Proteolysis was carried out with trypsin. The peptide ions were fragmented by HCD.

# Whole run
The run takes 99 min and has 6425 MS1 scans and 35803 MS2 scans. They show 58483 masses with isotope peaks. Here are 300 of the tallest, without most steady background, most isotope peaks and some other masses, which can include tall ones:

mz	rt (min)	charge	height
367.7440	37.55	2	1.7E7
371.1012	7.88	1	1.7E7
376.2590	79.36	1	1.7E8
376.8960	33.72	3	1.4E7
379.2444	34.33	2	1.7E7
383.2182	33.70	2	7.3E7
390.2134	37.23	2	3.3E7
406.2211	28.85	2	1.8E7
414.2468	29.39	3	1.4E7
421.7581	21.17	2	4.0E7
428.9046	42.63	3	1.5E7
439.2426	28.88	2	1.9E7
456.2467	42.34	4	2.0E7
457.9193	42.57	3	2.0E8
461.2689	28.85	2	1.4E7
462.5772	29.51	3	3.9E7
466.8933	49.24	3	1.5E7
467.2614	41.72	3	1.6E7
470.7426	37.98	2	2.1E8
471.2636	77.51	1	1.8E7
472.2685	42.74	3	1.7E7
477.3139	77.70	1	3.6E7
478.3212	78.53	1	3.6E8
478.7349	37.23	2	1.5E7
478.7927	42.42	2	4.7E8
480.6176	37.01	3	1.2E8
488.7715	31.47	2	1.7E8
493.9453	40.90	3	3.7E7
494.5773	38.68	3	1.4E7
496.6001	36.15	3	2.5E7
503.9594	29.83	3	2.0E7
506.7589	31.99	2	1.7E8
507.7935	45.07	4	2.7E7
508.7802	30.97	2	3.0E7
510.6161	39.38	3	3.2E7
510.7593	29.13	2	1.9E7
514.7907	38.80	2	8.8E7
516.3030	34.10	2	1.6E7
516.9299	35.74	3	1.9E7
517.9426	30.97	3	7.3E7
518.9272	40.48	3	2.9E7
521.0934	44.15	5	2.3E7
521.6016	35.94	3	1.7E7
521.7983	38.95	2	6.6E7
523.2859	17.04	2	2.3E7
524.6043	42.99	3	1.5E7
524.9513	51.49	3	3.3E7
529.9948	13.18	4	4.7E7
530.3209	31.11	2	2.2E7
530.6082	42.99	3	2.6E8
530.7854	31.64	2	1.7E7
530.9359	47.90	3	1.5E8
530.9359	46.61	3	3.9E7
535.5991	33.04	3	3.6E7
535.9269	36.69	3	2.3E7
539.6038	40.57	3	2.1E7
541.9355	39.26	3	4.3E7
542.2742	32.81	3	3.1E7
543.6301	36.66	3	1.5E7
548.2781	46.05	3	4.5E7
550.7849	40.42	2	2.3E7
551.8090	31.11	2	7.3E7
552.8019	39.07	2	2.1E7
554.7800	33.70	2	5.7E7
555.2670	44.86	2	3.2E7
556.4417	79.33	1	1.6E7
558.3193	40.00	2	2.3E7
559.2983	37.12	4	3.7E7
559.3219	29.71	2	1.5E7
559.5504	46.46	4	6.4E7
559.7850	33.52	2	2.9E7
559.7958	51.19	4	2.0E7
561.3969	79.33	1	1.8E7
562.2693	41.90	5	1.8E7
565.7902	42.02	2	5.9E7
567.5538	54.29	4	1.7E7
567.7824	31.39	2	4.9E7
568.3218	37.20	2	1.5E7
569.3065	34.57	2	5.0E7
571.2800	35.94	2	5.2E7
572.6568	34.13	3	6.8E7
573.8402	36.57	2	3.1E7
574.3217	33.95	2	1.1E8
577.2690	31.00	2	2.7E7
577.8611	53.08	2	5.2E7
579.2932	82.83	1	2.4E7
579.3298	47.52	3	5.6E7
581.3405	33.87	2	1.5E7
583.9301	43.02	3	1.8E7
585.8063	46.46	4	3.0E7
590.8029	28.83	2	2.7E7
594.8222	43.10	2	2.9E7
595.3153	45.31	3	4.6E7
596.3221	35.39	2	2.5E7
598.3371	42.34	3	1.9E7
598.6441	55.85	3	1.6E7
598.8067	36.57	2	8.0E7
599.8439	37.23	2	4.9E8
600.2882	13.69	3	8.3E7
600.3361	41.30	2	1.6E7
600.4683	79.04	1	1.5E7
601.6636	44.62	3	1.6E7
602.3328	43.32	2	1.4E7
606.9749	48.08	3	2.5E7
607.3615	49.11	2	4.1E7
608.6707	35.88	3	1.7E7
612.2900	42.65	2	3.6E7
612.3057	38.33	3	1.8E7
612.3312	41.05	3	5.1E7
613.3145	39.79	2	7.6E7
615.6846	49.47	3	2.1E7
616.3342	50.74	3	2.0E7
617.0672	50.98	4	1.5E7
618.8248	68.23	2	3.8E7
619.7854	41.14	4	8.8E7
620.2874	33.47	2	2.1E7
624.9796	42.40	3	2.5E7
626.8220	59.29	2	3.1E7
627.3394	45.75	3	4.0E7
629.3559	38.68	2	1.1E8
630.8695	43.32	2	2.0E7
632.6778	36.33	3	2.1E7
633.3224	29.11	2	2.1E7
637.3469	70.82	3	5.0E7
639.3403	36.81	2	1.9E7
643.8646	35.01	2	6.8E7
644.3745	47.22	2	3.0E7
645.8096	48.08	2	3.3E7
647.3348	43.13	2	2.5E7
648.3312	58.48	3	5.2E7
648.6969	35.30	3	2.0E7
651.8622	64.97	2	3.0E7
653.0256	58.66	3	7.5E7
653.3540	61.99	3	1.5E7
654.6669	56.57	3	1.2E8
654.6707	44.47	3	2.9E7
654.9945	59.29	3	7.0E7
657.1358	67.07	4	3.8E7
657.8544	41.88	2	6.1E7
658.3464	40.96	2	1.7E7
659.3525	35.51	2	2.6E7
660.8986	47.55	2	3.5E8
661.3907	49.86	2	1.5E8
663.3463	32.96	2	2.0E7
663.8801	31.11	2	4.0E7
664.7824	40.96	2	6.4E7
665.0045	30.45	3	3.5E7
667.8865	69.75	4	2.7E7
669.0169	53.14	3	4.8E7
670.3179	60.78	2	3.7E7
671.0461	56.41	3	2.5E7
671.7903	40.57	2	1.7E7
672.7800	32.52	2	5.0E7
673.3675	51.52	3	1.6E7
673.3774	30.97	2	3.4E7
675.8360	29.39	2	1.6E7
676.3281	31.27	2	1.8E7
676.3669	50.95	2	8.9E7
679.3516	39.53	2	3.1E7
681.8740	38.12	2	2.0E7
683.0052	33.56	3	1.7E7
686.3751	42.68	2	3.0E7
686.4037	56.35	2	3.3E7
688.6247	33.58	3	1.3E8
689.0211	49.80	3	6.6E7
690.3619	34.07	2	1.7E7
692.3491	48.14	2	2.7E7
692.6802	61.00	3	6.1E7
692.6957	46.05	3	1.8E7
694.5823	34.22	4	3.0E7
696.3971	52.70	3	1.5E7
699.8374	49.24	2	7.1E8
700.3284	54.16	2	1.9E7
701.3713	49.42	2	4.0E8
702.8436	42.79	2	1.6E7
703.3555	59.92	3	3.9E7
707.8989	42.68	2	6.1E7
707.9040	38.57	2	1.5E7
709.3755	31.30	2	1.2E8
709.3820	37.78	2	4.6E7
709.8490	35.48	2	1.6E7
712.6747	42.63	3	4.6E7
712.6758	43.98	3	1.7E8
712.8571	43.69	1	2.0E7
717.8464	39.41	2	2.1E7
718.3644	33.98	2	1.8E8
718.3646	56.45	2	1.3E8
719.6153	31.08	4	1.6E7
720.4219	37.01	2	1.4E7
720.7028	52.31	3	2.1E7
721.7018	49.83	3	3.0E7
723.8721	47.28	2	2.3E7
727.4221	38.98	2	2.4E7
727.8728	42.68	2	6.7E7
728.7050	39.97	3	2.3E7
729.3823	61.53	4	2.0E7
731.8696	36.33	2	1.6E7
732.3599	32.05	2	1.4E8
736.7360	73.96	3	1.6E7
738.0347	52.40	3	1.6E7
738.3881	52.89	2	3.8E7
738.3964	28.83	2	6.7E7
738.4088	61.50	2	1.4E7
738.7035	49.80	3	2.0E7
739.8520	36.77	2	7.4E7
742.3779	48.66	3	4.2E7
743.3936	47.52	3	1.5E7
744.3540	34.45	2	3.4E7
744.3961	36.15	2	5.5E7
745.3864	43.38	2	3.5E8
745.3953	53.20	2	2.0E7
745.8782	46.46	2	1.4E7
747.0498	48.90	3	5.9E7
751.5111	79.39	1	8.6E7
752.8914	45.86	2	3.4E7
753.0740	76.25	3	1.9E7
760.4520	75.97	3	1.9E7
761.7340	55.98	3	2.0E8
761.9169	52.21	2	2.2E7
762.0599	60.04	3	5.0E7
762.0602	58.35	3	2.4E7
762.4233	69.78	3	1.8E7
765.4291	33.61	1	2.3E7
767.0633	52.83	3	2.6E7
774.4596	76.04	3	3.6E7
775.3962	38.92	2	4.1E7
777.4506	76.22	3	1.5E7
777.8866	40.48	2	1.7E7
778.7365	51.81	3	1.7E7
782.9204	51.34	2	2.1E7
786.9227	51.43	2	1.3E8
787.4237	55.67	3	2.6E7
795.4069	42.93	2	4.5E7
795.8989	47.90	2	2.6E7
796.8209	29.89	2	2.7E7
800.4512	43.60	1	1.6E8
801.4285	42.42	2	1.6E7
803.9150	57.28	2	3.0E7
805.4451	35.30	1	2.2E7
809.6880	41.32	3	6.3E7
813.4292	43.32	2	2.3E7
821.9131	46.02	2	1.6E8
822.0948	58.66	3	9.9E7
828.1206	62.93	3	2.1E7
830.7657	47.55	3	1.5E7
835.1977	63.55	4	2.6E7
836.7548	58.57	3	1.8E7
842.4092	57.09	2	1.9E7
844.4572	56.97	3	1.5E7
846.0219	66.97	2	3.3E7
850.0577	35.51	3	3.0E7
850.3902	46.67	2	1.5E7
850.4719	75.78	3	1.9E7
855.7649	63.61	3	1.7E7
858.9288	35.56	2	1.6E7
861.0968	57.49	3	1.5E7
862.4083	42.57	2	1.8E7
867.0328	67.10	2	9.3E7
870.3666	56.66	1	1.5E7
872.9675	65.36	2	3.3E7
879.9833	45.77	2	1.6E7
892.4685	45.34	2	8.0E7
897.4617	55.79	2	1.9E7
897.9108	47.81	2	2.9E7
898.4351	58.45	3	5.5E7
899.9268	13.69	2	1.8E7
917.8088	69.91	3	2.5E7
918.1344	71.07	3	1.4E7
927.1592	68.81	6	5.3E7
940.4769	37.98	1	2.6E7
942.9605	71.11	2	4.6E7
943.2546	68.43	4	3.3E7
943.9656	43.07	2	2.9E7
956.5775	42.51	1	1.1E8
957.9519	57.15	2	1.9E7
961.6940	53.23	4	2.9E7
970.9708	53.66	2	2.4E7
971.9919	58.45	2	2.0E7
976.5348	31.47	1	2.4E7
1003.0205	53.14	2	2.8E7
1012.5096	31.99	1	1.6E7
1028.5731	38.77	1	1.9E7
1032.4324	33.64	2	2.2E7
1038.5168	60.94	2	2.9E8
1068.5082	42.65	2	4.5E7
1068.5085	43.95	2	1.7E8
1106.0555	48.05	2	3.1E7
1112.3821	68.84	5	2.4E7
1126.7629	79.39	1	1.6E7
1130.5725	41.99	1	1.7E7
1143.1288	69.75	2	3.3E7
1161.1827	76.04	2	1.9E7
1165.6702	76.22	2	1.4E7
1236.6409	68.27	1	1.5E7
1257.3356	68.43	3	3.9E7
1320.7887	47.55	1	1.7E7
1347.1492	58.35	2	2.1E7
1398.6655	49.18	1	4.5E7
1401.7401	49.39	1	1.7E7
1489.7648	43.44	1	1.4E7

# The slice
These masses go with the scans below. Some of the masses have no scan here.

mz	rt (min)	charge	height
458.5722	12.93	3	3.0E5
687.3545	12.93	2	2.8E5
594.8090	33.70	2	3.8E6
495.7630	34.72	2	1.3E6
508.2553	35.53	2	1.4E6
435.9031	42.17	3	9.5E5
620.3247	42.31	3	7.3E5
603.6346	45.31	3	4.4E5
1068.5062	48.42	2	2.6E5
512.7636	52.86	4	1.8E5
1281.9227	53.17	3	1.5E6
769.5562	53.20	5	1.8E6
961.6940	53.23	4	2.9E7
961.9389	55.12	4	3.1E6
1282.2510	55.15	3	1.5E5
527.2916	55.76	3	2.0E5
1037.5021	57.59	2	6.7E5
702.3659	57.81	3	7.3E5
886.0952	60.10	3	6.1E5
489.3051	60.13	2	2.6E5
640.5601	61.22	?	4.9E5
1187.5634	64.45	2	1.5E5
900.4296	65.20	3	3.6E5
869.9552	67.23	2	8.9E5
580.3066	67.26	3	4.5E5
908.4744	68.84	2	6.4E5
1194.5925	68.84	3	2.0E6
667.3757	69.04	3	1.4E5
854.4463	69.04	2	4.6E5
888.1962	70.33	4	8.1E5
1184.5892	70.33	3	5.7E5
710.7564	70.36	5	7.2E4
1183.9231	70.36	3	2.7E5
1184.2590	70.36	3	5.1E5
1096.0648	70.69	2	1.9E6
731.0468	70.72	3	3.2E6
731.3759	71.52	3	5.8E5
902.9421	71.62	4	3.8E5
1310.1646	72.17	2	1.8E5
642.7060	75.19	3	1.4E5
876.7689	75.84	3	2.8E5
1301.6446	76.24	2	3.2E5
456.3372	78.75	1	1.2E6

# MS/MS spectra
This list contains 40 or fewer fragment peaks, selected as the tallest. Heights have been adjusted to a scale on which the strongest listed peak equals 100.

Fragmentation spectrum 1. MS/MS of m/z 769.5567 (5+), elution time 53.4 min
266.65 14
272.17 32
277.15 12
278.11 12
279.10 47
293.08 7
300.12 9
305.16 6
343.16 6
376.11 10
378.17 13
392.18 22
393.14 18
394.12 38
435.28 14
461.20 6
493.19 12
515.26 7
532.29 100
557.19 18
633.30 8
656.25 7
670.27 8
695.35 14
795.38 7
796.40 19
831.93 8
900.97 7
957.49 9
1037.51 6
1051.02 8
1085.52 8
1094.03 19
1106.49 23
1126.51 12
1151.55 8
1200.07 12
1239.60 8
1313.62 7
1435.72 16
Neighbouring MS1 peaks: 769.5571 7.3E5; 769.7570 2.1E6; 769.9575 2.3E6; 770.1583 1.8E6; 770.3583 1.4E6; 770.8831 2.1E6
Identified fragments: 272.17 is y2 +PR, 532.29 is y4 +PY, 266.65 is y4^2, 695.35 is y5 +Y, 796.40 is y6 +T, 1126.51 is y10, 1239.60 is y11 +L, 1435.72 is y13 +PV, 831.93 is y15^2 +AR, 957.49 is y17^2 +NH, 1094.03 is y20^2 +SGE, 1151.55 is y21^2 +D, 1200.07 is y22^2 +P, 277.15 is b2 +IY, 392.18 is b3 +D, 670.27 is b5 +YD, 515.26 is y4-NH3, 1085.52 is y20-NH3^2, 278.11 is int YN, 279.10 is int YD, 300.12 is int PDS, 343.16 is int NDL, 378.17 is int YDV, 393.14 is int YND, 394.12 is int DYD, 493.19 is int DYDV, 557.19 is int YDYD
Top candidate: IYDYDVYNDLGNPDSGENHARPVLGGSETYPYPR
Reliability: fairly confident
Other contenders: none found

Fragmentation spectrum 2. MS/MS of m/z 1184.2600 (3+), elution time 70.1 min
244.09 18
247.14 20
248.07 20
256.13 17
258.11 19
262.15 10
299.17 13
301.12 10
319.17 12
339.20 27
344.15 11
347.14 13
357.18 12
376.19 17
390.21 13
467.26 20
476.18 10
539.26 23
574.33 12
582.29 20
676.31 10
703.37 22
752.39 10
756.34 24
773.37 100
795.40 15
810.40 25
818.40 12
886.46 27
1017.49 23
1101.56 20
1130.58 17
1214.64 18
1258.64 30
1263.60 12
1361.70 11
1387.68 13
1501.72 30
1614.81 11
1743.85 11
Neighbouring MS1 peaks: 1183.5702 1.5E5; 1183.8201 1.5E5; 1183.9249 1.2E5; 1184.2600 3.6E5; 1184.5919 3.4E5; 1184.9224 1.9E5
Identified fragments: 262.15 is y2 +SR, 376.19 is y3 +N, 539.26 is y4 +Y, 676.31 is y5 +H, 773.37 is y6 +P, 886.46 is y7 +L, 1017.49 is y8 +M, 1130.58 is y9 +L, 1258.64 is y11 +GA, 1387.68 is y12 +E, 1501.72 is y13 +N, 1614.81 is y14 +I, 1743.85 is y15 +E, 1101.56 is b9, 1214.64 is b10 +L, 1361.70 is b11 +F, 756.34 is y6-NH3, 244.09 is int QD, 247.14 is int FV, 248.07 is int SC(+57.02), 258.11 is int EGA, 301.12 is int NEG, 339.20 is int PQL, 344.15 is int DLD, 347.14 is int VSC(+57.02), 357.18 is int LQD, 467.26 is int PQLQ, 476.18 is int SC(+57.02)VE
Top candidate: KYPQLQDLDLFVSC(+57.02)VEINEGALMLPHYNSR at M+1
Reliability: confident
Other contenders: none found

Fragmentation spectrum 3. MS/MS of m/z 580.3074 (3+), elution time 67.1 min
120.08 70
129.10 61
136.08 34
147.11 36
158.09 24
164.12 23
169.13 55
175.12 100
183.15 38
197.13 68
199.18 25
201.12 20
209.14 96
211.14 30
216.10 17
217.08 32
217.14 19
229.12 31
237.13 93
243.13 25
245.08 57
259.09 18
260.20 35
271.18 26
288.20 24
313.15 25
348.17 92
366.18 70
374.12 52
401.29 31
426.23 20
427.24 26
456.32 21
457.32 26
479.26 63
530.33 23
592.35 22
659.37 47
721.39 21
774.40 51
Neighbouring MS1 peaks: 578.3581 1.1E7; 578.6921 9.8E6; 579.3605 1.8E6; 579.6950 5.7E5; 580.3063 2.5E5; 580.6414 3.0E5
Identified fragments: 175.12 is y1 +R, 288.20 is y2 +I, 401.29 is y3 +L, 530.33 is y4 +E, 659.37 is y5 +E, 774.40 is y6 +D, 237.13 is b2 +HV, 366.18 is b3 +E, 479.26 is b4 +I, 592.35 is b5 +I, 721.39 is b6 +E, 158.09 is y1-NH3, 271.18 is y2-NH3, 348.17 is b3-H2O, 209.14 is a2, 201.12 is int VE-CO, 217.08 is int DE-CO, 229.12 is int VE, 243.13 is int EI, 245.08 is int DE, 259.09 is int EE, 374.12 is int DEE
Top candidate: HVEIIEMIDEELIR
Reliability: confident
Other contenders: none found

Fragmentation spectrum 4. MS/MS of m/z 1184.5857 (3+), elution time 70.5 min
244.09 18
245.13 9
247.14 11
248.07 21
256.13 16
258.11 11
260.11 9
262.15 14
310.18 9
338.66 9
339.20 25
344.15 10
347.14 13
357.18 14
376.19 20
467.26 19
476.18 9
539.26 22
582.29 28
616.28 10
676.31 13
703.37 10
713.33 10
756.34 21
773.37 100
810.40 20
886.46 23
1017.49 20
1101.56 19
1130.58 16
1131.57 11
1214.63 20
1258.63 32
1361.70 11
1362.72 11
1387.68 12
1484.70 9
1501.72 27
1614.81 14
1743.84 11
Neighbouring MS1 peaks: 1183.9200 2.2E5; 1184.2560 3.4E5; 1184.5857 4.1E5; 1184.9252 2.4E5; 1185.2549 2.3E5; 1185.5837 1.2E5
Identified fragments: 262.15 is y2 +SR, 376.19 is y3 +N, 539.26 is y4 +Y, 676.31 is y5 +H, 338.66 is y5^2, 773.37 is y6 +P, 886.46 is y7 +L, 1017.49 is y8 +M, 1130.58 is y9 +L, 1258.63 is y11 +GA, 1387.68 is y12 +E, 1501.72 is y13 +N, 1614.81 is y14 +I, 1743.84 is y15 +E, 1101.56 is b9, 1214.63 is b10 +L, 1361.70 is b11 +F, 245.13 is y2-NH3, 756.34 is y6-NH3, 1484.70 is y13-NH3, 244.09 is int QD, 247.14 is int FV, 248.07 is int SC(+57.02), 258.11 is int EGA, 260.11 is int C(+57.02)V, 339.20 is int PQL, 344.15 is int DLD, 347.14 is int VSC(+57.02), 357.18 is int LQD, 476.18 is int SC(+57.02)VE, 582.29 is int PQLQD
Top candidate: KYPQLQDLDLFVSC(+57.02)VEINEGALMLPHYNSR at M+2
Reliability: confident
Other contenders: none found

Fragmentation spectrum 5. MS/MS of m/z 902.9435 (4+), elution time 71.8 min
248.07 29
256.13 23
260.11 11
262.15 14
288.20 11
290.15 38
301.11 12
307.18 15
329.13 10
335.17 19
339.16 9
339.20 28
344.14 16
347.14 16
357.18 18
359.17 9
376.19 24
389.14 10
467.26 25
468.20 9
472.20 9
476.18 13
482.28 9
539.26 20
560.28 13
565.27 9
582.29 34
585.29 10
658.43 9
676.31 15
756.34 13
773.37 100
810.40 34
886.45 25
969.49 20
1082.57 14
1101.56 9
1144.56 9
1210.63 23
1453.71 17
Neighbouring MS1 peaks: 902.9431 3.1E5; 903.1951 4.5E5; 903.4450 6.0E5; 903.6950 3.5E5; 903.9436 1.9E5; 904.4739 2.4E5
Identified fragments: 262.15 is y2 +SR, 376.19 is y3 +N, 539.26 is y4 +Y, 676.31 is y5 +H, 773.37 is y6 +P, 886.45 is y7 +L, 335.17 is b2 +K(+43.01)Y, 560.28 is b4 +PQ, 1144.56 is b9, 359.17 is y3-NH3, 756.34 is y6-NH3, 969.49 is y8-CH4SO, 1082.57 is y9-CH4SO, 1210.63 is y11-CH4SO, 1453.71 is y13-CH4SO, 307.18 is a2, 301.11 is int NEG, 329.13 is int VSC(+57.02)-H2O, 339.20 is int PQL, 344.14 is int DLD, 347.14 is int VSC(+57.02), 357.18 is int LQD, 467.26 is int PQLQ, 472.20 is int QDLD, 476.18 is int SC(+57.02)VE, 582.29 is int PQLQD
Top candidate: K(+43.01)YPQLQDLDLFVSC(+57.02)VEINEGALM(+15.99)LPHYNSR
Reliability: doubtful
Other contenders: (+43.01)-KYPQLQDLDLFVSC(+57.02)VEINEGALM(+15.99)LPHYNSR (doubtful)
These differ only in where the modification sits.

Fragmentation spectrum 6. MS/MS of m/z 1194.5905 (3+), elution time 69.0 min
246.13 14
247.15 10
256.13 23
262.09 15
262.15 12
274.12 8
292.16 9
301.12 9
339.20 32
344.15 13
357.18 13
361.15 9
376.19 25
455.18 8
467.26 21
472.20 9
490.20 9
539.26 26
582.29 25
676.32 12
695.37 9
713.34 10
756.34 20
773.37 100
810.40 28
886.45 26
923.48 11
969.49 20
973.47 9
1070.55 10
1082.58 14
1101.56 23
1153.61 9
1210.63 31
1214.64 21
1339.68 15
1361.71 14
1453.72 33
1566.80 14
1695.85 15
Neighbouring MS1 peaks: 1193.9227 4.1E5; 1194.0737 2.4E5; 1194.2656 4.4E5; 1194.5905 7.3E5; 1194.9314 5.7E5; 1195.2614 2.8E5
Identified fragments: none
Top candidate: no confident match

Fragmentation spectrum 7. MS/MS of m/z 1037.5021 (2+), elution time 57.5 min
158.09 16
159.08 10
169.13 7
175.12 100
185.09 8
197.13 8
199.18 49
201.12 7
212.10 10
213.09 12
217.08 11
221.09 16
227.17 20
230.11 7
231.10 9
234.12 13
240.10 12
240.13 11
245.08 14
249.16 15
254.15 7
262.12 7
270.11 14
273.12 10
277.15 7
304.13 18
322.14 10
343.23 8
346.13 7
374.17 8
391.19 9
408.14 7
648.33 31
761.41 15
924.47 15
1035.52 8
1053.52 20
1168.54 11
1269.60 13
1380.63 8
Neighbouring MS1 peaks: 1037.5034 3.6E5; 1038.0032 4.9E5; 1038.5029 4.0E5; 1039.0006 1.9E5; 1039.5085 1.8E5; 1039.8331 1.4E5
Identified fragments: 175.12 is y1 +R, 391.19 is y3 +TD, 648.33 is y6 +GSL, 761.41 is y7 +I, 924.47 is y8 +Y, 1053.52 is y9 +E, 1168.54 is y10 +D, 1269.60 is y11 +T, 227.17 is b2 +LL, 158.09 is y1-NH3, 273.12 is y2-NH3, 374.17 is y3-NH3, 1035.52 is y9-H2O, 1380.63 is y12-NH3, 199.18 is a2, 159.08 is int GT, 201.12 is int SL, 212.10 is int QT-H2O, 213.09 is int TE-H2O, 217.08 is int TD, 221.09 is int YG, 230.11 is int QT, 231.10 is int TE, 245.08 is int DE, 249.16 is int LY-CO, 277.15 is int LY, 304.13 is int YGT-H2O, 322.14 is int YGT, 346.13 is int TDE
Top candidate: LLYGTEQTDEYIGSLTDR
Reliability: confident
Other contenders: none found

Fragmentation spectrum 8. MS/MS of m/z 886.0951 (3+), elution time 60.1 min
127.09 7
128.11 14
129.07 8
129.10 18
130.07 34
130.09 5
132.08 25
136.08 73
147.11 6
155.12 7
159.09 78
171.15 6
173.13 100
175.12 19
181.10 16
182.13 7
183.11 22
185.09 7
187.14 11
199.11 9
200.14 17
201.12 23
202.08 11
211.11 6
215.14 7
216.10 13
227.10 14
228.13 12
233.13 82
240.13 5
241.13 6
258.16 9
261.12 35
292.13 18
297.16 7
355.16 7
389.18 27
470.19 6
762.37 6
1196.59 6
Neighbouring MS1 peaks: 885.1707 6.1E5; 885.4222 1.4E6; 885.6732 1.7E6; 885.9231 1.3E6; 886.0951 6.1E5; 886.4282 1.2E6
Identified fragments: 175.12 is y1 +R, 762.37 is y6, 1196.59 is y10, 201.12 is b2 +IS, 183.11 is b2-H2O, 173.13 is a2, 355.16 is int PEQ, 470.19 is int PEQD
Top candidate: ISISPEQDFTNIDSSFIENTKDR
Reliability: tentative
Other contenders: none found

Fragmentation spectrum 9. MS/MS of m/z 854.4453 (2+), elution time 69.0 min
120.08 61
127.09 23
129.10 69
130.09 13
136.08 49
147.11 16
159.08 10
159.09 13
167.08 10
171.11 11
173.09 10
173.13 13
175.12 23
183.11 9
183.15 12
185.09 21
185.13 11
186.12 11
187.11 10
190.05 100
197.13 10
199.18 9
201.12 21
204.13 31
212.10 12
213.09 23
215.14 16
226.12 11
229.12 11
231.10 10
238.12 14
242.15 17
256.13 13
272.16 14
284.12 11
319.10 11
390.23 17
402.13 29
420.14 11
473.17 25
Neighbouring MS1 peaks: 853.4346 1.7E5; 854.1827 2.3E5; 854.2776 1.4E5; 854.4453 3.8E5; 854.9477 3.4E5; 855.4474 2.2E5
Identified fragments: 147.11 is y1 +K, 204.13 is y2 +G, 390.23 is y4 +SV, 190.05 is b1 +(+42.01)-M(+15.99), 319.10 is b2 +E, 420.14 is b3 +T, 129.10 is y1-H2O, 130.09 is y1-NH3, 186.12 is y2-H2O, 187.11 is y2-NH3, 402.13 is b3-H2O, 473.17 is b4-H2O
Top candidate: (+42.01)-M(+15.99)ETATTLTGLLQSVGK
Reliability: fairly confident
Other contenders: none found

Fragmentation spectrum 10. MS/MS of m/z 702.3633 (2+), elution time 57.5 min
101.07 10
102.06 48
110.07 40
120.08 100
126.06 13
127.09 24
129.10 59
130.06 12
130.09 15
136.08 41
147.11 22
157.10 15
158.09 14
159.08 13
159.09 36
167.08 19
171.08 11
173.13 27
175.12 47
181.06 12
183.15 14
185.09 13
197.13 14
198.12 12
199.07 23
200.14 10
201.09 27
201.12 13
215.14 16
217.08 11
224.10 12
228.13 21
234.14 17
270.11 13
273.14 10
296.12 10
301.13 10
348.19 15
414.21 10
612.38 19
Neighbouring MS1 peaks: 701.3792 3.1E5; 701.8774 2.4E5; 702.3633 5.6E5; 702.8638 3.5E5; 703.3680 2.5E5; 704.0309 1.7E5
Identified fragments: 147.11 is y1 +K, 234.14 is y2 +S, 348.19 is y3 +N, 217.08 is b2 +ES, 129.10 is y1-H2O, 130.09 is y1-NH3, 199.07 is b2-H2O, 270.11 is b3-H2O, 102.06 is a1, 414.21 is int LNW, 159.09 is imm. W
Top candidate: ESAELLNWLNSK
Reliability: fairly confident
Other contenders: none found

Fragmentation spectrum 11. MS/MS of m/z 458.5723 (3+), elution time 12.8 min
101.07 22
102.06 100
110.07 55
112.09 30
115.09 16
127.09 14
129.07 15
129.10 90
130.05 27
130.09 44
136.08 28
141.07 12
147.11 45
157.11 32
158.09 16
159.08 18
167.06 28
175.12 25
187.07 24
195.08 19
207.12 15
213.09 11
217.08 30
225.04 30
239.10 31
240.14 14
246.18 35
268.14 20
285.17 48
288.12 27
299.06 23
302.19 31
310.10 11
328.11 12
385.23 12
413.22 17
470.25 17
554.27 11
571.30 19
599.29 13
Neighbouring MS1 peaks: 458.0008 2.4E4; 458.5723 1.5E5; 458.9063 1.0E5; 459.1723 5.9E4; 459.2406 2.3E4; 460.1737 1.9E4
Identified fragments: 147.11 is y1 +K, 246.18 is y2 +V, 285.17 is b2 +RQ, 413.22 is b3 +Q, 207.12 is b3^2, 470.25 is b4 +G, 599.29 is b5 +E, 129.10 is y1-H2O, 130.09 is y1-NH3, 268.14 is b2-NH3, 385.23 is a3, 571.30 is a5, 288.12 is int TDA, 101.07 is imm. Q, 102.06 is imm. E, 112.09 is imm. R-NH3
Top candidate: RQQGEETDAIVK
Reliability: confident
Other contenders: none found

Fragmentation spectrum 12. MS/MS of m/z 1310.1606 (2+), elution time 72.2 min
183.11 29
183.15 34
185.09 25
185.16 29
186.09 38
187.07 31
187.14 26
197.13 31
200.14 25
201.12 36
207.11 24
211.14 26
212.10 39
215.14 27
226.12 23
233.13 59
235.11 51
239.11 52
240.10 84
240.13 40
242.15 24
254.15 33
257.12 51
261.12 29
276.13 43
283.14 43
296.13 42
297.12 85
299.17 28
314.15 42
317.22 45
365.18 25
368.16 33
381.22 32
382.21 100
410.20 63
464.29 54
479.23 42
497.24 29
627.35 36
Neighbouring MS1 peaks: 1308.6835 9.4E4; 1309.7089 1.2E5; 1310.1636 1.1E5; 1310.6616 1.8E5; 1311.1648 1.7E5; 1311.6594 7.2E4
Identified fragments: 317.22 is y3 +GLK, 464.29 is y4 +F, 627.35 is y5 +Y, 257.12 is b2 +QQ, 314.15 is b3 +G, 239.11 is b2-H2O, 240.10 is b2-NH3, 296.13 is b3-H2O, 297.12 is b3-NH3, 410.20 is b4-NH3, 497.24 is b5-NH3, 276.13 is int GAF, 299.17 is int QGI
Top candidate: QQGISFLIGDVESSQGAFQYFGLK
Reliability: tentative
Other contenders: none found

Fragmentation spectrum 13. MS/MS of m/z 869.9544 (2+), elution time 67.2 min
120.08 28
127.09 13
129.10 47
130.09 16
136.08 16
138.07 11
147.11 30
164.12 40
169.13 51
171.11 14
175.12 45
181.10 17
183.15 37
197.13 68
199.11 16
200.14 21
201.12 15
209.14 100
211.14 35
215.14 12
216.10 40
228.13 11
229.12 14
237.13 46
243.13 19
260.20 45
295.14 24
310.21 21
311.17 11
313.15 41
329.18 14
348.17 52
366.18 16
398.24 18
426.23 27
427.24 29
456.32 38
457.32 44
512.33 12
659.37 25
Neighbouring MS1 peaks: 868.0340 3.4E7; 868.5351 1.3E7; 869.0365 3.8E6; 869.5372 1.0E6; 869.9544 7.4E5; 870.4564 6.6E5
Same neutral mass as scan 3, in a different charge state and at about the same time. Recurring here: scan 3's b2, b3, y1 and y5.
Identified fragments: 175.12 is y1 +R, 659.37 is y5, 237.13 is b2 +HV, 366.18 is b3 +E, 512.33 is y4-H2O, 348.17 is b3-H2O, 209.14 is a2
Top candidate: HVEIIEMIDEELIR
Reliability: fairly confident
Other contenders: none found

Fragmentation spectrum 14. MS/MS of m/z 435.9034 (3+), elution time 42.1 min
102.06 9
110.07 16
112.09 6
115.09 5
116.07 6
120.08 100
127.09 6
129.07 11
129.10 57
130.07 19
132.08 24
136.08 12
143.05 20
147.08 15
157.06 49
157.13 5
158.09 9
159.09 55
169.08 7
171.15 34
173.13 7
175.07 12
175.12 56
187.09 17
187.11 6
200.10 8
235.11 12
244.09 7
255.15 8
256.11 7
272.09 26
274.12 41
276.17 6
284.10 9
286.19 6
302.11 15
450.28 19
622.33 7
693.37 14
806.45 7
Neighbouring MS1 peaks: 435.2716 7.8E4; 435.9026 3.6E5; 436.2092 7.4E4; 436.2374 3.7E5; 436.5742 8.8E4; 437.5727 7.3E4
Identified fragments: 175.12 is y1 +R, 450.28 is y3 +FK, 622.33 is y5 +GD, 693.37 is y6 +A, 806.45 is y7 +L, 158.09 is y1-NH3, 286.19 is y2-NH3, 171.15 is a2, 129.07 is int AG, 244.09 is int AGD, 274.12 is int DW-CO, 276.17 is int FK, 302.11 is int DW, 112.09 is imm. R-NH3, 120.08 is imm. F, 159.09 is imm. W
Top candidate: VVDWLAGDFKR
Reliability: confident
Other contenders: none found

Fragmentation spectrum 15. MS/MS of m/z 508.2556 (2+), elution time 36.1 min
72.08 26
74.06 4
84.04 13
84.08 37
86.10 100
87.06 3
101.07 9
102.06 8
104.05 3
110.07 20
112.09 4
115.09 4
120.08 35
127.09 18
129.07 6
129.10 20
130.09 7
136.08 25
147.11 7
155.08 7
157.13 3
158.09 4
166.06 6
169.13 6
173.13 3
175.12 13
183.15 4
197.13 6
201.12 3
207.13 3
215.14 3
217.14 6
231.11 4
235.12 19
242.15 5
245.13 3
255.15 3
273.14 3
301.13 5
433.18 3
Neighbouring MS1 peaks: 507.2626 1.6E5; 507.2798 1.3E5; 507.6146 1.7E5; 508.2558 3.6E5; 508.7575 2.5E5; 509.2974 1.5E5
Identified fragments: none
Top candidate: unknown

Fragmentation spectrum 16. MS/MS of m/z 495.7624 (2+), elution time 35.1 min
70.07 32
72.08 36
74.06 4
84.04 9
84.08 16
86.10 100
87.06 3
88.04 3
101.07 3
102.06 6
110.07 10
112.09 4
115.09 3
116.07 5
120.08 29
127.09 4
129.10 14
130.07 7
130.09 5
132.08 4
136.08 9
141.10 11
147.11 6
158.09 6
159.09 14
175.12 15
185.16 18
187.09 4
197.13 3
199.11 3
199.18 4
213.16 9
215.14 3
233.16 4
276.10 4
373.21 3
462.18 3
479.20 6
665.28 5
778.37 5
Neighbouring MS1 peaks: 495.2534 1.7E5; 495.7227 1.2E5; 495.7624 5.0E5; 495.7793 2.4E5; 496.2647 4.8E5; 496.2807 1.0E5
Identified fragments: 175.12 is y1 +R, 479.20 is y4 +C(+57.02)GS, 665.28 is y5 +W, 778.37 is y6 +L, 213.16 is b2 +VL, 158.09 is y1-NH3, 462.18 is y4-NH3, 185.16 is a2, 72.08 is imm. V, 86.10 is imm. L/I, 112.09 is imm. R-NH3, 159.09 is imm. W
Top candidate: VLLWC(+57.02)GSR
Reliability: confident
Other contenders: none found

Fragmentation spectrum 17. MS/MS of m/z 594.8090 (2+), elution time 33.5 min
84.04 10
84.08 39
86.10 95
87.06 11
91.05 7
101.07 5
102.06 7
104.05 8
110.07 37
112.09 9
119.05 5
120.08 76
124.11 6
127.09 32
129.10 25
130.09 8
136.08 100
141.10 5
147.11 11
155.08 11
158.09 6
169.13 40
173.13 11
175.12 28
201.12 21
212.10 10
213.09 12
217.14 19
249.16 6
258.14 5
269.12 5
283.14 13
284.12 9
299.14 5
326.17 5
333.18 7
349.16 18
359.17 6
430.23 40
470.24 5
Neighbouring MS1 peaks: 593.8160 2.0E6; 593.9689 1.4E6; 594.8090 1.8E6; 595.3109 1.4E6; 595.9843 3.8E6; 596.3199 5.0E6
Identified fragments: 147.11 is y1 +K, 333.18 is y3 +GE, 430.23 is y4 +P, 129.10 is y1-H2O, 130.09 is y1-NH3, 258.14 is y2-H2O, 217.14 is a2, 269.12 is int GPN, 284.12 is int PGE, 359.17 is int PNF, 84.04 is imm. E-H2O, 84.08 is imm. K-NH3, 86.10 is imm. L/I, 87.06 is imm. N, 102.06 is imm. E, 104.05 is imm. M, 120.08 is imm. F
Top candidate: IMGPNFVPGEK
Reliability: fairly confident
Other contenders: none found

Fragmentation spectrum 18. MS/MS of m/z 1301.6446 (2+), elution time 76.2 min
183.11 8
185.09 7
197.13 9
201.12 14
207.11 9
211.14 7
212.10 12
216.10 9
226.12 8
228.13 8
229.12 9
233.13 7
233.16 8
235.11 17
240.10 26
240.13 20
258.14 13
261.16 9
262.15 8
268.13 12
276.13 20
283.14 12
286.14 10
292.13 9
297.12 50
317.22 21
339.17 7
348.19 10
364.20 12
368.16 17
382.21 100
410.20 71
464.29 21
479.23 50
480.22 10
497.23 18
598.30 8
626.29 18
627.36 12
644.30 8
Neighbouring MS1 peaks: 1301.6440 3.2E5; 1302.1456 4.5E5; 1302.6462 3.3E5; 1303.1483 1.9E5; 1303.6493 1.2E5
Identified fragments: 317.22 is y3 +GLK, 464.29 is y4 +F, 240.10 is b2 +(-17.03)-QQ, 297.12 is b3 +G, 410.20 is b4 +I, 497.23 is b5 +S, 644.30 is b6 +F, 479.23 is b5-H2O, 626.29 is b6-H2O, 212.10 is a2, 382.21 is a4, 183.11 is int IS-H2O, 201.12 is int IS, 207.11 is int SF-CO, 216.10 is int SQ, 229.12 is int VE, 233.16 is int FL-CO, 235.11 is int SF, 240.13 is int GIS-H2O, 258.14 is int GIS, 261.16 is int FL, 276.13 is int FQ, 286.14 is int IGD, 292.13 is int QY, 348.19 is int ISF, 368.16 is int YFG
Top candidate: (-17.03)-QQGISFLIGDVESSQGAFQYFGLK
Reliability: fairly confident
Other contenders: none found

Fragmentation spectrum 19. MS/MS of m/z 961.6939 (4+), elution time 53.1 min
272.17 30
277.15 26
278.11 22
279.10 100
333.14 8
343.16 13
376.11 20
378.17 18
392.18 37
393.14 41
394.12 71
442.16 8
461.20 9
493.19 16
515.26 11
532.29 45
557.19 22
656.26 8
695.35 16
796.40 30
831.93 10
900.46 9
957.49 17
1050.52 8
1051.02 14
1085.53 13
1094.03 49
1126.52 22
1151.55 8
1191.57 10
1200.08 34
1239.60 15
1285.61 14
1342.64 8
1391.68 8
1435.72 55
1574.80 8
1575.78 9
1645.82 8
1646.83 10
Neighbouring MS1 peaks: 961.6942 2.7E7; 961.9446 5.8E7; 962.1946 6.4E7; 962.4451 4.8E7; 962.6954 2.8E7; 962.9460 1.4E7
Same neutral mass as scan 1, at another charge and at about the same time. The peaks in common include scan 1's y10, y11, y13, y15^2, y17^2, y20^2, y21^2 and y22^2.
Identified fragments: 272.17 is y2 +PR, 532.29 is y4 +PY, 695.35 is y5 +Y, 796.40 is y6 +T, 1126.52 is y10, 1239.60 is y11 +L, 1435.72 is y13 +PV, 831.93 is y15^2 +AR, 900.46 is y16^2 +H, 957.49 is y17^2 +N, 1050.52 is y19^2 +GE, 1094.03 is y20^2 +S, 1151.55 is y21^2 +D, 1200.08 is y22^2 +P, 1285.61 is y24^2 +GN, 277.15 is b2 +IY, 392.18 is b3 +D, 515.26 is y4-NH3, 1574.80 is y14-NH3, 1085.53 is y20-NH3^2, 1191.57 is y22-NH3^2, 278.11 is int YN, 279.10 is int YD, 343.16 is int NDL, 378.17 is int YDV, 393.14 is int YND, 394.12 is int DYD, 442.16 is int YDY, 493.19 is int DYDV, 557.19 is int YDYD, 1051.02 is y19^2 M+1
Top candidate: IYDYDVYNDLGNPDSGENHARPVLGGSETYPYPR
Reliability: confident
Other contenders: none found

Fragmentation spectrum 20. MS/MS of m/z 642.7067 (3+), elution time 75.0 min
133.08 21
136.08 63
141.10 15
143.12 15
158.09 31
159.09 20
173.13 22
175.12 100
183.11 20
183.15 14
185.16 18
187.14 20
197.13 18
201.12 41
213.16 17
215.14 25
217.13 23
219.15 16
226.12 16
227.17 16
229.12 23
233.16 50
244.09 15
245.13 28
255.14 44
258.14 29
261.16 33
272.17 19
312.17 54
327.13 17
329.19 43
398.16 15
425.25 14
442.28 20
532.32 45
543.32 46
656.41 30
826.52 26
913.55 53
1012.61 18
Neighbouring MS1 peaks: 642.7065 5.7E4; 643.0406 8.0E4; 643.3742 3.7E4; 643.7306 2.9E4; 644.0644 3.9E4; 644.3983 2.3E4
Identified fragments: 175.12 is y1 +R, 272.17 is y2 +P, 329.19 is y3 +G, 442.28 is y4 +I, 543.32 is y5 +T, 656.41 is y6 +L, 826.52 is y8 +GL, 913.55 is y9 +S, 1012.61 is y10 +V, 158.09 is y1-NH3, 255.14 is y2-NH3, 312.17 is y3-NH3, 425.25 is y4-NH3, 398.16 is b4-NH3, 173.13 is int SL-CO, 183.11 is int SL-H2O, 185.16 is int LV-CO, 187.14 is int LT-CO, 197.13 is int LT-H2O, 201.12 is int SL, 213.16 is int LV, 215.14 is int LT, 227.17 is int LL, 229.12 is int DL, 258.14 is int SGL
Top candidate: AGK(+43.01)DLVSSLVSGLLTIGPR
Reliability: leaning
Other contenders: (+43.01)-AGKDLVSSLVSGLLTIGPR (doubtful)
These differ only in where the modification sits.

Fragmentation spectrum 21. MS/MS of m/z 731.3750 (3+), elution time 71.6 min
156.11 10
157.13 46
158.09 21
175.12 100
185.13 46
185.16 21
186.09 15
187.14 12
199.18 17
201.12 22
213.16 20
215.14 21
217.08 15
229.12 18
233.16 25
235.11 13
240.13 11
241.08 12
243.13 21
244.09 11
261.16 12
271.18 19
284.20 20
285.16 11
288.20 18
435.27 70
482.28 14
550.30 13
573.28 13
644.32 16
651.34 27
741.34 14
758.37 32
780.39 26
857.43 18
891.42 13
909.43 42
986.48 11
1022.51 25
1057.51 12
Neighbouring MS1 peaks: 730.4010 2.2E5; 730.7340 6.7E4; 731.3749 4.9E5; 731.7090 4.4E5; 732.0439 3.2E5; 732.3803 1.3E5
Identified fragments: 175.12 is y1 +R, 288.20 is y2 +L, 435.27 is y3 +F, 550.30 is y4 +D, 651.34 is y5 +T, 780.39 is y6 +E, 909.43 is y7 +Q(+0.98), 1022.51 is y8 +I, 573.28 is b5, 644.32 is b6 +A, 758.37 is b7 +N, 857.43 is b8 +V, 986.48 is b9 +E, 1057.51 is b10 +A, 158.09 is y1-NH3, 271.18 is y2-NH3, 891.42 is y7-H2O, 741.34 is b7-NH3, 157.13 is int AL-CO, 185.13 is int AL, 186.09 is int AN, 201.12 is int DL-CO, 215.14 is int LE-CO, 217.08 is int TD, 229.12 is int DL, 233.16 is int FL-CO, 243.13 is int LE, 261.16 is int FL, 285.16 is int ANV
Top candidate: KSDLEANVEALIQ(+0.98)ETDFLR
Reliability: confident
Other contenders: none found

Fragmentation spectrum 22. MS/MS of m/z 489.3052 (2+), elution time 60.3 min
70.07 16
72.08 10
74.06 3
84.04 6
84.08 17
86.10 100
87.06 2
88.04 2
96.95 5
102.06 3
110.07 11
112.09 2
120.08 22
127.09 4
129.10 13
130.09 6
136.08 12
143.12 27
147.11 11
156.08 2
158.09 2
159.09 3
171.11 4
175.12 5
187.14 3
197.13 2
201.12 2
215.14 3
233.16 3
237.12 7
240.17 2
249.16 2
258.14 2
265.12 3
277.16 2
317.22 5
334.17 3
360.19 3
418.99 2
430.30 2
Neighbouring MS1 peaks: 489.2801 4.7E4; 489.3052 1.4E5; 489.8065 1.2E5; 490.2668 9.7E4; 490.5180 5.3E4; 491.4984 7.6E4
Identified fragments: 147.11 is y1 +K, 317.22 is y3 +GL, 430.30 is y4 +L, 171.11 is b2 +GL, 129.10 is y1-H2O, 130.09 is y1-NH3, 143.12 is a2, 187.14 is int LT-CO, 197.13 is int LT-H2O, 215.14 is int LT, 237.12 is int TY-CO, 249.16 is int YL-CO, 265.12 is int TY, 277.16 is int YL, 334.17 is int YLG, 74.06 is imm. T, 84.08 is imm. K-NH3, 86.10 is imm. L/I, 136.08 is imm. Y
Top candidate: GLLTYLGLK
Reliability: fairly confident
Other contenders: none found

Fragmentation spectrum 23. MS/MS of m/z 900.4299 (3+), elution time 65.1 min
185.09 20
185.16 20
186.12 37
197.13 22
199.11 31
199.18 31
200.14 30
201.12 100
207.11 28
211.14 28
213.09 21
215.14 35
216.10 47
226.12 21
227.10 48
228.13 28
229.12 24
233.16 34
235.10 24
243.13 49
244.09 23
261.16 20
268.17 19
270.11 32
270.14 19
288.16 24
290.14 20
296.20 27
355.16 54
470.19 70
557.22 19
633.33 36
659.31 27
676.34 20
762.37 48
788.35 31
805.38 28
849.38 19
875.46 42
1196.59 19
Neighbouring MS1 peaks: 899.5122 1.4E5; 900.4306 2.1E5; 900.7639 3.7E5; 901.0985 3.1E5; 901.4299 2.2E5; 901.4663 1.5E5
Identified fragments: none
Top candidate: unidentified

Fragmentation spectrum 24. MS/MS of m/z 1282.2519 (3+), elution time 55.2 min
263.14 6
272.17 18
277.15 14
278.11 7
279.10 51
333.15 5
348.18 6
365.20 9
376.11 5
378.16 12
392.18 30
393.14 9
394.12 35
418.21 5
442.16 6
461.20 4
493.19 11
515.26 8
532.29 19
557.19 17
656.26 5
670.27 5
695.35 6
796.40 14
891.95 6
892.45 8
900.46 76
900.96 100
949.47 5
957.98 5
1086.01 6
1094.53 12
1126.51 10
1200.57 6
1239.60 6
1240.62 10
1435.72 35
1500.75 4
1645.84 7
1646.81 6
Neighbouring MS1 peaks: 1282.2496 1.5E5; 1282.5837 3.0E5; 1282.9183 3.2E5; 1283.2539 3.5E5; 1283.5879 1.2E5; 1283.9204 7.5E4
Compared with scan 1, the neutral mass is about 0.99 Da heavier. Recurring here: that scan's b5, y2, y4, y5, y6, y10, y11 and y13. Moved by the same mass, divided by the ion's charge: scan 1's y17^2 to 957.98, y20^2 to 1094.53, y22^2 to 1200.57.
Identified fragments: 272.17 is y2 +PR, 532.29 is y4 +PY, 695.35 is y5 +Y, 348.18 is y5^2, 796.40 is y6 +T, 1126.51 is y10, 1239.60 is y11 +L, 1435.72 is y13 +PV, 900.46 is y16^2 +HAR, 957.98 is y17^2 +N(+0.98), 1094.53 is y20^2 +SGE, 1200.57 is y22^2 +PD, 277.15 is b2 +IY, 392.18 is b3 +D, 670.27 is b5 +YD, 418.21 is y3-NH3, 515.26 is y4-NH3, 1645.84 is y15-NH3, 891.95 is y16-NH3^2, 949.47 is y17-NH3^2, 1086.01 is y20-NH3^2, 263.14 is int VY, 278.11 is int YN, 279.10 is int YD, 365.20 is int HAR, 378.16 is int YDV, 393.14 is int YND, 394.12 is int DYD, 442.16 is int YDY, 493.19 is int DYDV, 557.19 is int YDYD, 892.45 is y16-NH3^2 M+1, 900.96 is y16^2 M+1
Top candidate: IYDYDVYNDLGNPDSGEN(+0.98)HARPVLGGSETYPYPR
Reliability: fairly confident
Other contenders: none found

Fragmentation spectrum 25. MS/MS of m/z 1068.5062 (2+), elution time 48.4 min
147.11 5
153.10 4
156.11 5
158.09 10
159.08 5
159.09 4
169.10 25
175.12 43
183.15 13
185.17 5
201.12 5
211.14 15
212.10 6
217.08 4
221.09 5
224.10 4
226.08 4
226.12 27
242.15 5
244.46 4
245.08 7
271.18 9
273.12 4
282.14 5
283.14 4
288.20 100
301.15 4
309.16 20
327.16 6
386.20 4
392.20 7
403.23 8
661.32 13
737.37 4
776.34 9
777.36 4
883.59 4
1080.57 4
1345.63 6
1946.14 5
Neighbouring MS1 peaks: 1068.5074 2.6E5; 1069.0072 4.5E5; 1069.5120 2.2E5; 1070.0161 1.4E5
Identified fragments: 175.12 is y1 +R, 288.20 is y2 +L, 403.23 is y3 +D, 661.32 is y5 +EE, 776.34 is y6 +D, 1345.63 is y11, 211.14 is b2 +LP, 158.09 is y1-NH3, 271.18 is y2-NH3, 386.20 is y3-NH3, 183.15 is a2, 159.08 is int GT, 169.10 is int PA, 217.08 is int DE-CO, 226.12 is int PAG, 245.08 is int DE, 327.16 is int PAGT
Top candidate: LPAGTTSYLVNQDDEEDLR
Reliability: fairly confident
Other contenders: none found

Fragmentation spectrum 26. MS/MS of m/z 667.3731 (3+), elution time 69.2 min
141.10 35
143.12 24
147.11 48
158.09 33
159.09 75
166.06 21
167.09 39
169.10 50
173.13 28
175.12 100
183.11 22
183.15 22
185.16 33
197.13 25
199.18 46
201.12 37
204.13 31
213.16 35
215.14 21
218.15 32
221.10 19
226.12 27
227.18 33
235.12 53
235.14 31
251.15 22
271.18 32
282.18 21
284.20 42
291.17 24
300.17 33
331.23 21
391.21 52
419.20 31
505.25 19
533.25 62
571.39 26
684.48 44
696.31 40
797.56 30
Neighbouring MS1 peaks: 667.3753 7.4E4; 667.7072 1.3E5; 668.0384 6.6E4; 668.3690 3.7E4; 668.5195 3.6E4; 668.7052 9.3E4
Identified fragments: 175.12 is y1 +R, 571.39 is y5, 684.48 is y6 +L, 797.56 is y7 +L, 419.20 is b4, 533.25 is b5 +N, 696.31 is b6 +Y, 158.09 is y1-NH3, 271.18 is y2-NH3, 197.13 is a2, 391.21 is a4, 505.25 is a5, 284.20 is int LLG
Top candidate: (-17.03)-QLGHNYIGAEHLLLGLLR
Reliability: fairly confident
Other contenders: none found

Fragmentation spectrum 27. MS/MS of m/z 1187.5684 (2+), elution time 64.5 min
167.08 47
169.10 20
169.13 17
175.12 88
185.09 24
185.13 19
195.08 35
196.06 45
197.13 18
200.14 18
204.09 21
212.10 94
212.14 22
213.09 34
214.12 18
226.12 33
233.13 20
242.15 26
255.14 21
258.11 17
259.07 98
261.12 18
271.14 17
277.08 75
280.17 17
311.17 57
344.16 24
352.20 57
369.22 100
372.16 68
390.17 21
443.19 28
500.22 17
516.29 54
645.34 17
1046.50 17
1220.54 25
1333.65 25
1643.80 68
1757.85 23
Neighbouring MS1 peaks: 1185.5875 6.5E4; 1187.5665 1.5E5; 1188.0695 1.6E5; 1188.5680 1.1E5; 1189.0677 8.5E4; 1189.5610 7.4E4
Identified fragments: 175.12 is y1 +R, 369.22 is y3 +PP, 516.29 is y4 +F, 645.34 is y5 +E, 1046.50 is y8 +C(+57.02)LQ, 1220.54 is y9 +C(+71.04), 1333.65 is y10 +I, 1643.80 is y13 +PNV, 1757.85 is y14 +N, 277.08 is b2 +EM(+15.99), 390.17 is b3 +L, 255.14 is y2-NH3, 352.20 is y3-NH3, 213.09 is b2-CH4SO, 259.07 is b2-H2O, 372.16 is b3-H2O, 443.19 is b4-H2O, 500.22 is b5-H2O, 185.13 is int LA, 212.10 is int NP, 214.12 is int VN, 233.13 is int M(+15.99)L-CO, 242.15 is int LQ, 258.11 is int QE, 261.12 is int M(+15.99)L, 271.14 is int GVN, 311.17 is int VNP
Top candidate: EM(+15.99)LAGVNPNVIC(+71.04)C(+57.02)LQEFPPR
Reliability: fairly confident
Other contenders: none found

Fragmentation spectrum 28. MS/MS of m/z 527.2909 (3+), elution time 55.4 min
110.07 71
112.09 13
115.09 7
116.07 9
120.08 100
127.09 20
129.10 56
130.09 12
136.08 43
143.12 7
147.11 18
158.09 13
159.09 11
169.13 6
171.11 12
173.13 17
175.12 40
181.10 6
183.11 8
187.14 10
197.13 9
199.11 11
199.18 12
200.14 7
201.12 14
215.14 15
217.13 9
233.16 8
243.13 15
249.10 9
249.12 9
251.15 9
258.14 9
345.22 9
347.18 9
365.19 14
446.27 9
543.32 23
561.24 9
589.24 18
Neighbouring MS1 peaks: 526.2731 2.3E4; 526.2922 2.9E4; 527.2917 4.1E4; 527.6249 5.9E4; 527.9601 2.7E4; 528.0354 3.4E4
Identified fragments: 175.12 is y1 +R, 345.22 is y3 +IG, 446.27 is y4 +T, 543.32 is y5 +P, 365.19 is b3 +NLH, 158.09 is y1-NH3, 347.18 is b3-H2O, 200.14 is a2, 143.12 is int IG-CO, 171.11 is int IG, 173.13 is int SL-CO, 181.10 is int PT-H2O, 183.11 is int SL-H2O, 187.14 is int TI-CO, 197.13 is int TI-H2O, 199.11 is int PT, 201.12 is int SL, 215.14 is int TI, 251.15 is int LH, 110.07 is imm. H, 112.09 is imm. R-NH3, 120.08 is imm. F
Top candidate: NLHPFSLLDPTIGR
Reliability: tentative
Other contenders: NLHPFSLLDPTLGR (tentative)
These differ only by I and L, which have the same mass.

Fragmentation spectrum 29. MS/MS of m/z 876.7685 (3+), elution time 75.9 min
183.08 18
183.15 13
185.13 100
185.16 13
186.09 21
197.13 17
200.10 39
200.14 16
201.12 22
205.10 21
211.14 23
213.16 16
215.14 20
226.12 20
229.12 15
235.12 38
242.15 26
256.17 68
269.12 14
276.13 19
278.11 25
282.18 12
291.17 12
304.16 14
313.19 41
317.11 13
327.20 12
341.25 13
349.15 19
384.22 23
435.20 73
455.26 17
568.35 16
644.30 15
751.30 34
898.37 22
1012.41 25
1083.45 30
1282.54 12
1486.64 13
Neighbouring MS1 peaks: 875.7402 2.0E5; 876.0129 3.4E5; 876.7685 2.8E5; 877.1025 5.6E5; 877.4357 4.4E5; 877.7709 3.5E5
Identified fragments: 304.16 is y2 +ER, 435.20 is y3 +M, 751.30 is y6 +SND, 898.37 is y7 +F, 1012.41 is y8 +N, 1083.45 is y9 +A, 1282.54 is y11 +AQ, 1486.64 is y13 +GF, 185.13 is b2 +LA, 256.17 is b3 +A, 568.35 is b6 +IQA, 186.09 is int NA, 200.10 is int QA, 205.10 is int GF, 242.15 is int IQ, 276.13 is int GFA, 278.11 is int YN, 313.19 is int AIQ, 317.11 is int SND, 349.15 is int YNA, 384.22 is int AAIQ
Top candidate: LAAIQALYNALGFAQANFSNDMER
Reliability: fairly confident
Other contenders: none found

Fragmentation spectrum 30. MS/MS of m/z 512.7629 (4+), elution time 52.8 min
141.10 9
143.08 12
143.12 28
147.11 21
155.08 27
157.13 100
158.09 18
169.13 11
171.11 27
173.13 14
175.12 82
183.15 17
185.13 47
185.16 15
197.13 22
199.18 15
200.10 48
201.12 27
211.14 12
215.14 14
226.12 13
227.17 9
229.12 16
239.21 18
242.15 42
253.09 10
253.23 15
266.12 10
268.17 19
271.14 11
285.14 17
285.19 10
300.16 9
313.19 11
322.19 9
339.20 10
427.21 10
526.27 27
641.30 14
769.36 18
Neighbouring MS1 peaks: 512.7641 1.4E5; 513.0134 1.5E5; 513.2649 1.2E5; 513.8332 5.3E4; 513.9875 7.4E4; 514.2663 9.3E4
Identified fragments: 175.12 is y1 +R, 427.21 is y3 +HD, 526.27 is y4 +V, 641.30 is y5 +D, 769.36 is y6 +Q, 185.13 is b2 +AL, 242.15 is b3 +G, 313.19 is b4 +A, 158.09 is y1-NH3, 157.13 is a2, 285.19 is a4, 143.08 is int AA, 143.12 is int LG-CO, 171.11 is int LG, 200.10 is int GAA, 253.09 is int HD, 266.12 is int HQ, 285.14 is int FH, 300.16 is int LAD
Top candidate: ALGAALAAGLADFHQDVHDR
Reliability: fairly confident
Other contenders: none found

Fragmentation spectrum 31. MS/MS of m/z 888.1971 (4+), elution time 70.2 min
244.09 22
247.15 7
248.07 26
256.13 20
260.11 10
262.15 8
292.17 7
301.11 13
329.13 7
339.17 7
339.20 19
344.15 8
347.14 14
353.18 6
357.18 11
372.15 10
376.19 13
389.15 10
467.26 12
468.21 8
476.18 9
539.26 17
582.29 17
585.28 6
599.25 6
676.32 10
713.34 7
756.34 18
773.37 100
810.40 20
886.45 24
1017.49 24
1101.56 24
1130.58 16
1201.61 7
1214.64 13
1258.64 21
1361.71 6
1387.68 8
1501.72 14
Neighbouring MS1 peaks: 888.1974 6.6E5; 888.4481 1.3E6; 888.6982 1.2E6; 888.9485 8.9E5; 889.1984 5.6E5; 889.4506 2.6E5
Identified fragments: 262.15 is y2 +SR, 376.19 is y3 +N, 539.26 is y4 +Y, 676.32 is y5 +H, 773.37 is y6 +P, 886.45 is y7 +L, 1017.49 is y8 +M, 1130.58 is y9 +L, 1201.61 is y10 +A, 1258.64 is y11 +G, 1387.68 is y12 +E, 1501.72 is y13 +N, 292.17 is b2 +KY, 1101.56 is b9, 1214.64 is b10 +L, 1361.71 is b11 +F, 756.34 is y6-NH3, 244.09 is int QD, 247.15 is int FV, 248.07 is int SC(+57.02), 260.11 is int C(+57.02)V, 329.13 is int VSC(+57.02)-H2O, 339.20 is int PQL, 344.15 is int DLD, 347.14 is int VSC(+57.02), 357.18 is int LQD, 372.15 is int NEGA, 467.26 is int PQLQ, 476.18 is int SC(+57.02)VE, 582.29 is int PQLQD
Top candidate: KYPQLQDLDLFVSC(+57.02)VEINEGALMLPHYNSR
Reliability: confident
Other contenders: none found

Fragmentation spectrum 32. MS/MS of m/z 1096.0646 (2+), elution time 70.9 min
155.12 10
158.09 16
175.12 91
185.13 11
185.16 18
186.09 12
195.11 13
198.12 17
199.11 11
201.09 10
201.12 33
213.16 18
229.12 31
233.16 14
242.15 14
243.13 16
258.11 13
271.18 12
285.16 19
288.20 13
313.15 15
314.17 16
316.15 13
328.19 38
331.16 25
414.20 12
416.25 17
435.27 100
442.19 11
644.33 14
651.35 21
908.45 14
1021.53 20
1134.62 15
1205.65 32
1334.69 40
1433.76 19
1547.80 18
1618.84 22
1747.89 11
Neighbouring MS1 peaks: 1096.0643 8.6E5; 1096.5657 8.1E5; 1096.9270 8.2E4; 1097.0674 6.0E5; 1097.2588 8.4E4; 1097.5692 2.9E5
Relative to scan 21, this peptide measures about 0.99 Da lighter. Recurring here: that scan's b6, y1, y2, y3 and y5. Shifted by that mass: scan 21's y7 to 908.45, y8 to 1021.53.
Identified fragments: 175.12 is y1 +R, 288.20 is y2 +L, 435.27 is y3 +F, 651.35 is y5 +TD, 908.45 is y7 +QE, 1021.53 is y8 +I, 1134.62 is y9 +L, 1205.65 is y10 +A, 1334.69 is y11 +E, 1433.76 is y12 +V, 1547.80 is y13 +N, 1618.84 is y14 +A, 1747.89 is y15 +E, 331.16 is b3 +KSD, 644.33 is b6 +LEA, 158.09 is y1-NH3, 271.18 is y2-NH3, 198.12 is b2-H2O, 199.11 is b2-NH3, 313.15 is b3-H2O, 185.13 is int AL, 186.09 is int AN, 201.09 is int EA, 201.12 is int DL-CO, 229.12 is int DL, 242.15 is int IQ, 243.13 is int LE, 258.11 is int QE, 285.16 is int ANV, 314.17 is int LEA, 316.15 is int SDL, 414.20 is int EANV
Top candidate: KSDLEANVEALIQETDFLR
Reliability: confident
Other contenders: none found

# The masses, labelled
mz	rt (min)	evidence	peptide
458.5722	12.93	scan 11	RQQGEETDAIVK
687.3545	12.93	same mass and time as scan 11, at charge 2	RQQGEETDAIVK
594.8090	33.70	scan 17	IMGPNFVPGEK
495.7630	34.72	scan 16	VLLWC(+57.02)GSR
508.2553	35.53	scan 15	no label
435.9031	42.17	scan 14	VVDWLAGDFKR
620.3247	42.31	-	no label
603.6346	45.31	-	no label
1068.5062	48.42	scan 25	LPAGTTSYLVNQDDEEDLR
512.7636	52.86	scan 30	ALGAALAAGLADFHQDVHDR
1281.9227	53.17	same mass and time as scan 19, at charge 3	IYDYDVYNDLGNPDSGENHARPVLGGSETYPYPR
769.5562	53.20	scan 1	IYDYDVYNDLGNPDSGENHARPVLGGSETYPYPR
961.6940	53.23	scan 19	IYDYDVYNDLGNPDSGENHARPVLGGSETYPYPR
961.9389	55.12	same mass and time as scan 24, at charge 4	IYDYDVYNDLGNPDSGEN(+0.98)HARPVLGGSETYPYPR
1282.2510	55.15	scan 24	IYDYDVYNDLGNPDSGEN(+0.98)HARPVLGGSETYPYPR
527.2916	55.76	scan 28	NLHPFSLLDPTIGR (I or L uncertain)
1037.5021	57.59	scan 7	LLYGTEQTDEYIGSLTDR
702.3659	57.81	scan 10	ESAELLNWLNSK
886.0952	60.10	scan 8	ISISPEQDFTNIDSSFIENTKDR (uncertain)
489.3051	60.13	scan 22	GLLTYLGLK
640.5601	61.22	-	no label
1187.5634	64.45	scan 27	EM(+15.99)LAGVNPNVIC(+71.04)C(+57.02)LQEFPPR
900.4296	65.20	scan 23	no label
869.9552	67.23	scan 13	HVEIIEMIDEELIR
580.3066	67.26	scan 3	HVEIIEMIDEELIR
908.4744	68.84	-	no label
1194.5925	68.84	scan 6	no label
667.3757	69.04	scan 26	(-17.03)-QLGHNYIGAEHLLLGLLR
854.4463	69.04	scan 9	(+42.01)-M(+15.99)ETATTLTGLLQSVGK
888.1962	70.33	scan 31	KYPQLQDLDLFVSC(+57.02)VEINEGALMLPHYNSR
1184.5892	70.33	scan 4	KYPQLQDLDLFVSC(+57.02)VEINEGALMLPHYNSR at M+2
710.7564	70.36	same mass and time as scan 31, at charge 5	KYPQLQDLDLFVSC(+57.02)VEINEGALMLPHYNSR
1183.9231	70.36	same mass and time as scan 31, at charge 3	KYPQLQDLDLFVSC(+57.02)VEINEGALMLPHYNSR
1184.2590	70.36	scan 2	KYPQLQDLDLFVSC(+57.02)VEINEGALMLPHYNSR at M+1
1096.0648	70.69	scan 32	KSDLEANVEALIQETDFLR
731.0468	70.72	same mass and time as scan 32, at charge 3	KSDLEANVEALIQETDFLR
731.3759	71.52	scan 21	KSDLEANVEALIQ(+0.98)ETDFLR
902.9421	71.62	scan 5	K(+43.01)YPQLQDLDLFVSC(+57.02)VEINEGALM(+15.99)LPHYNSR (only a guess)
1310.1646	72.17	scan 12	QQGISFLIGDVESSQGAFQYFGLK (uncertain)
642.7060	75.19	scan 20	AGK(+43.01)DLVSSLVSGLLTIGPR (site uncertain)
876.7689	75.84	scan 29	LAAIQALYNALGFAQANFSNDMER
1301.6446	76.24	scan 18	(-17.03)-QQGISFLIGDVESSQGAFQYFGLK
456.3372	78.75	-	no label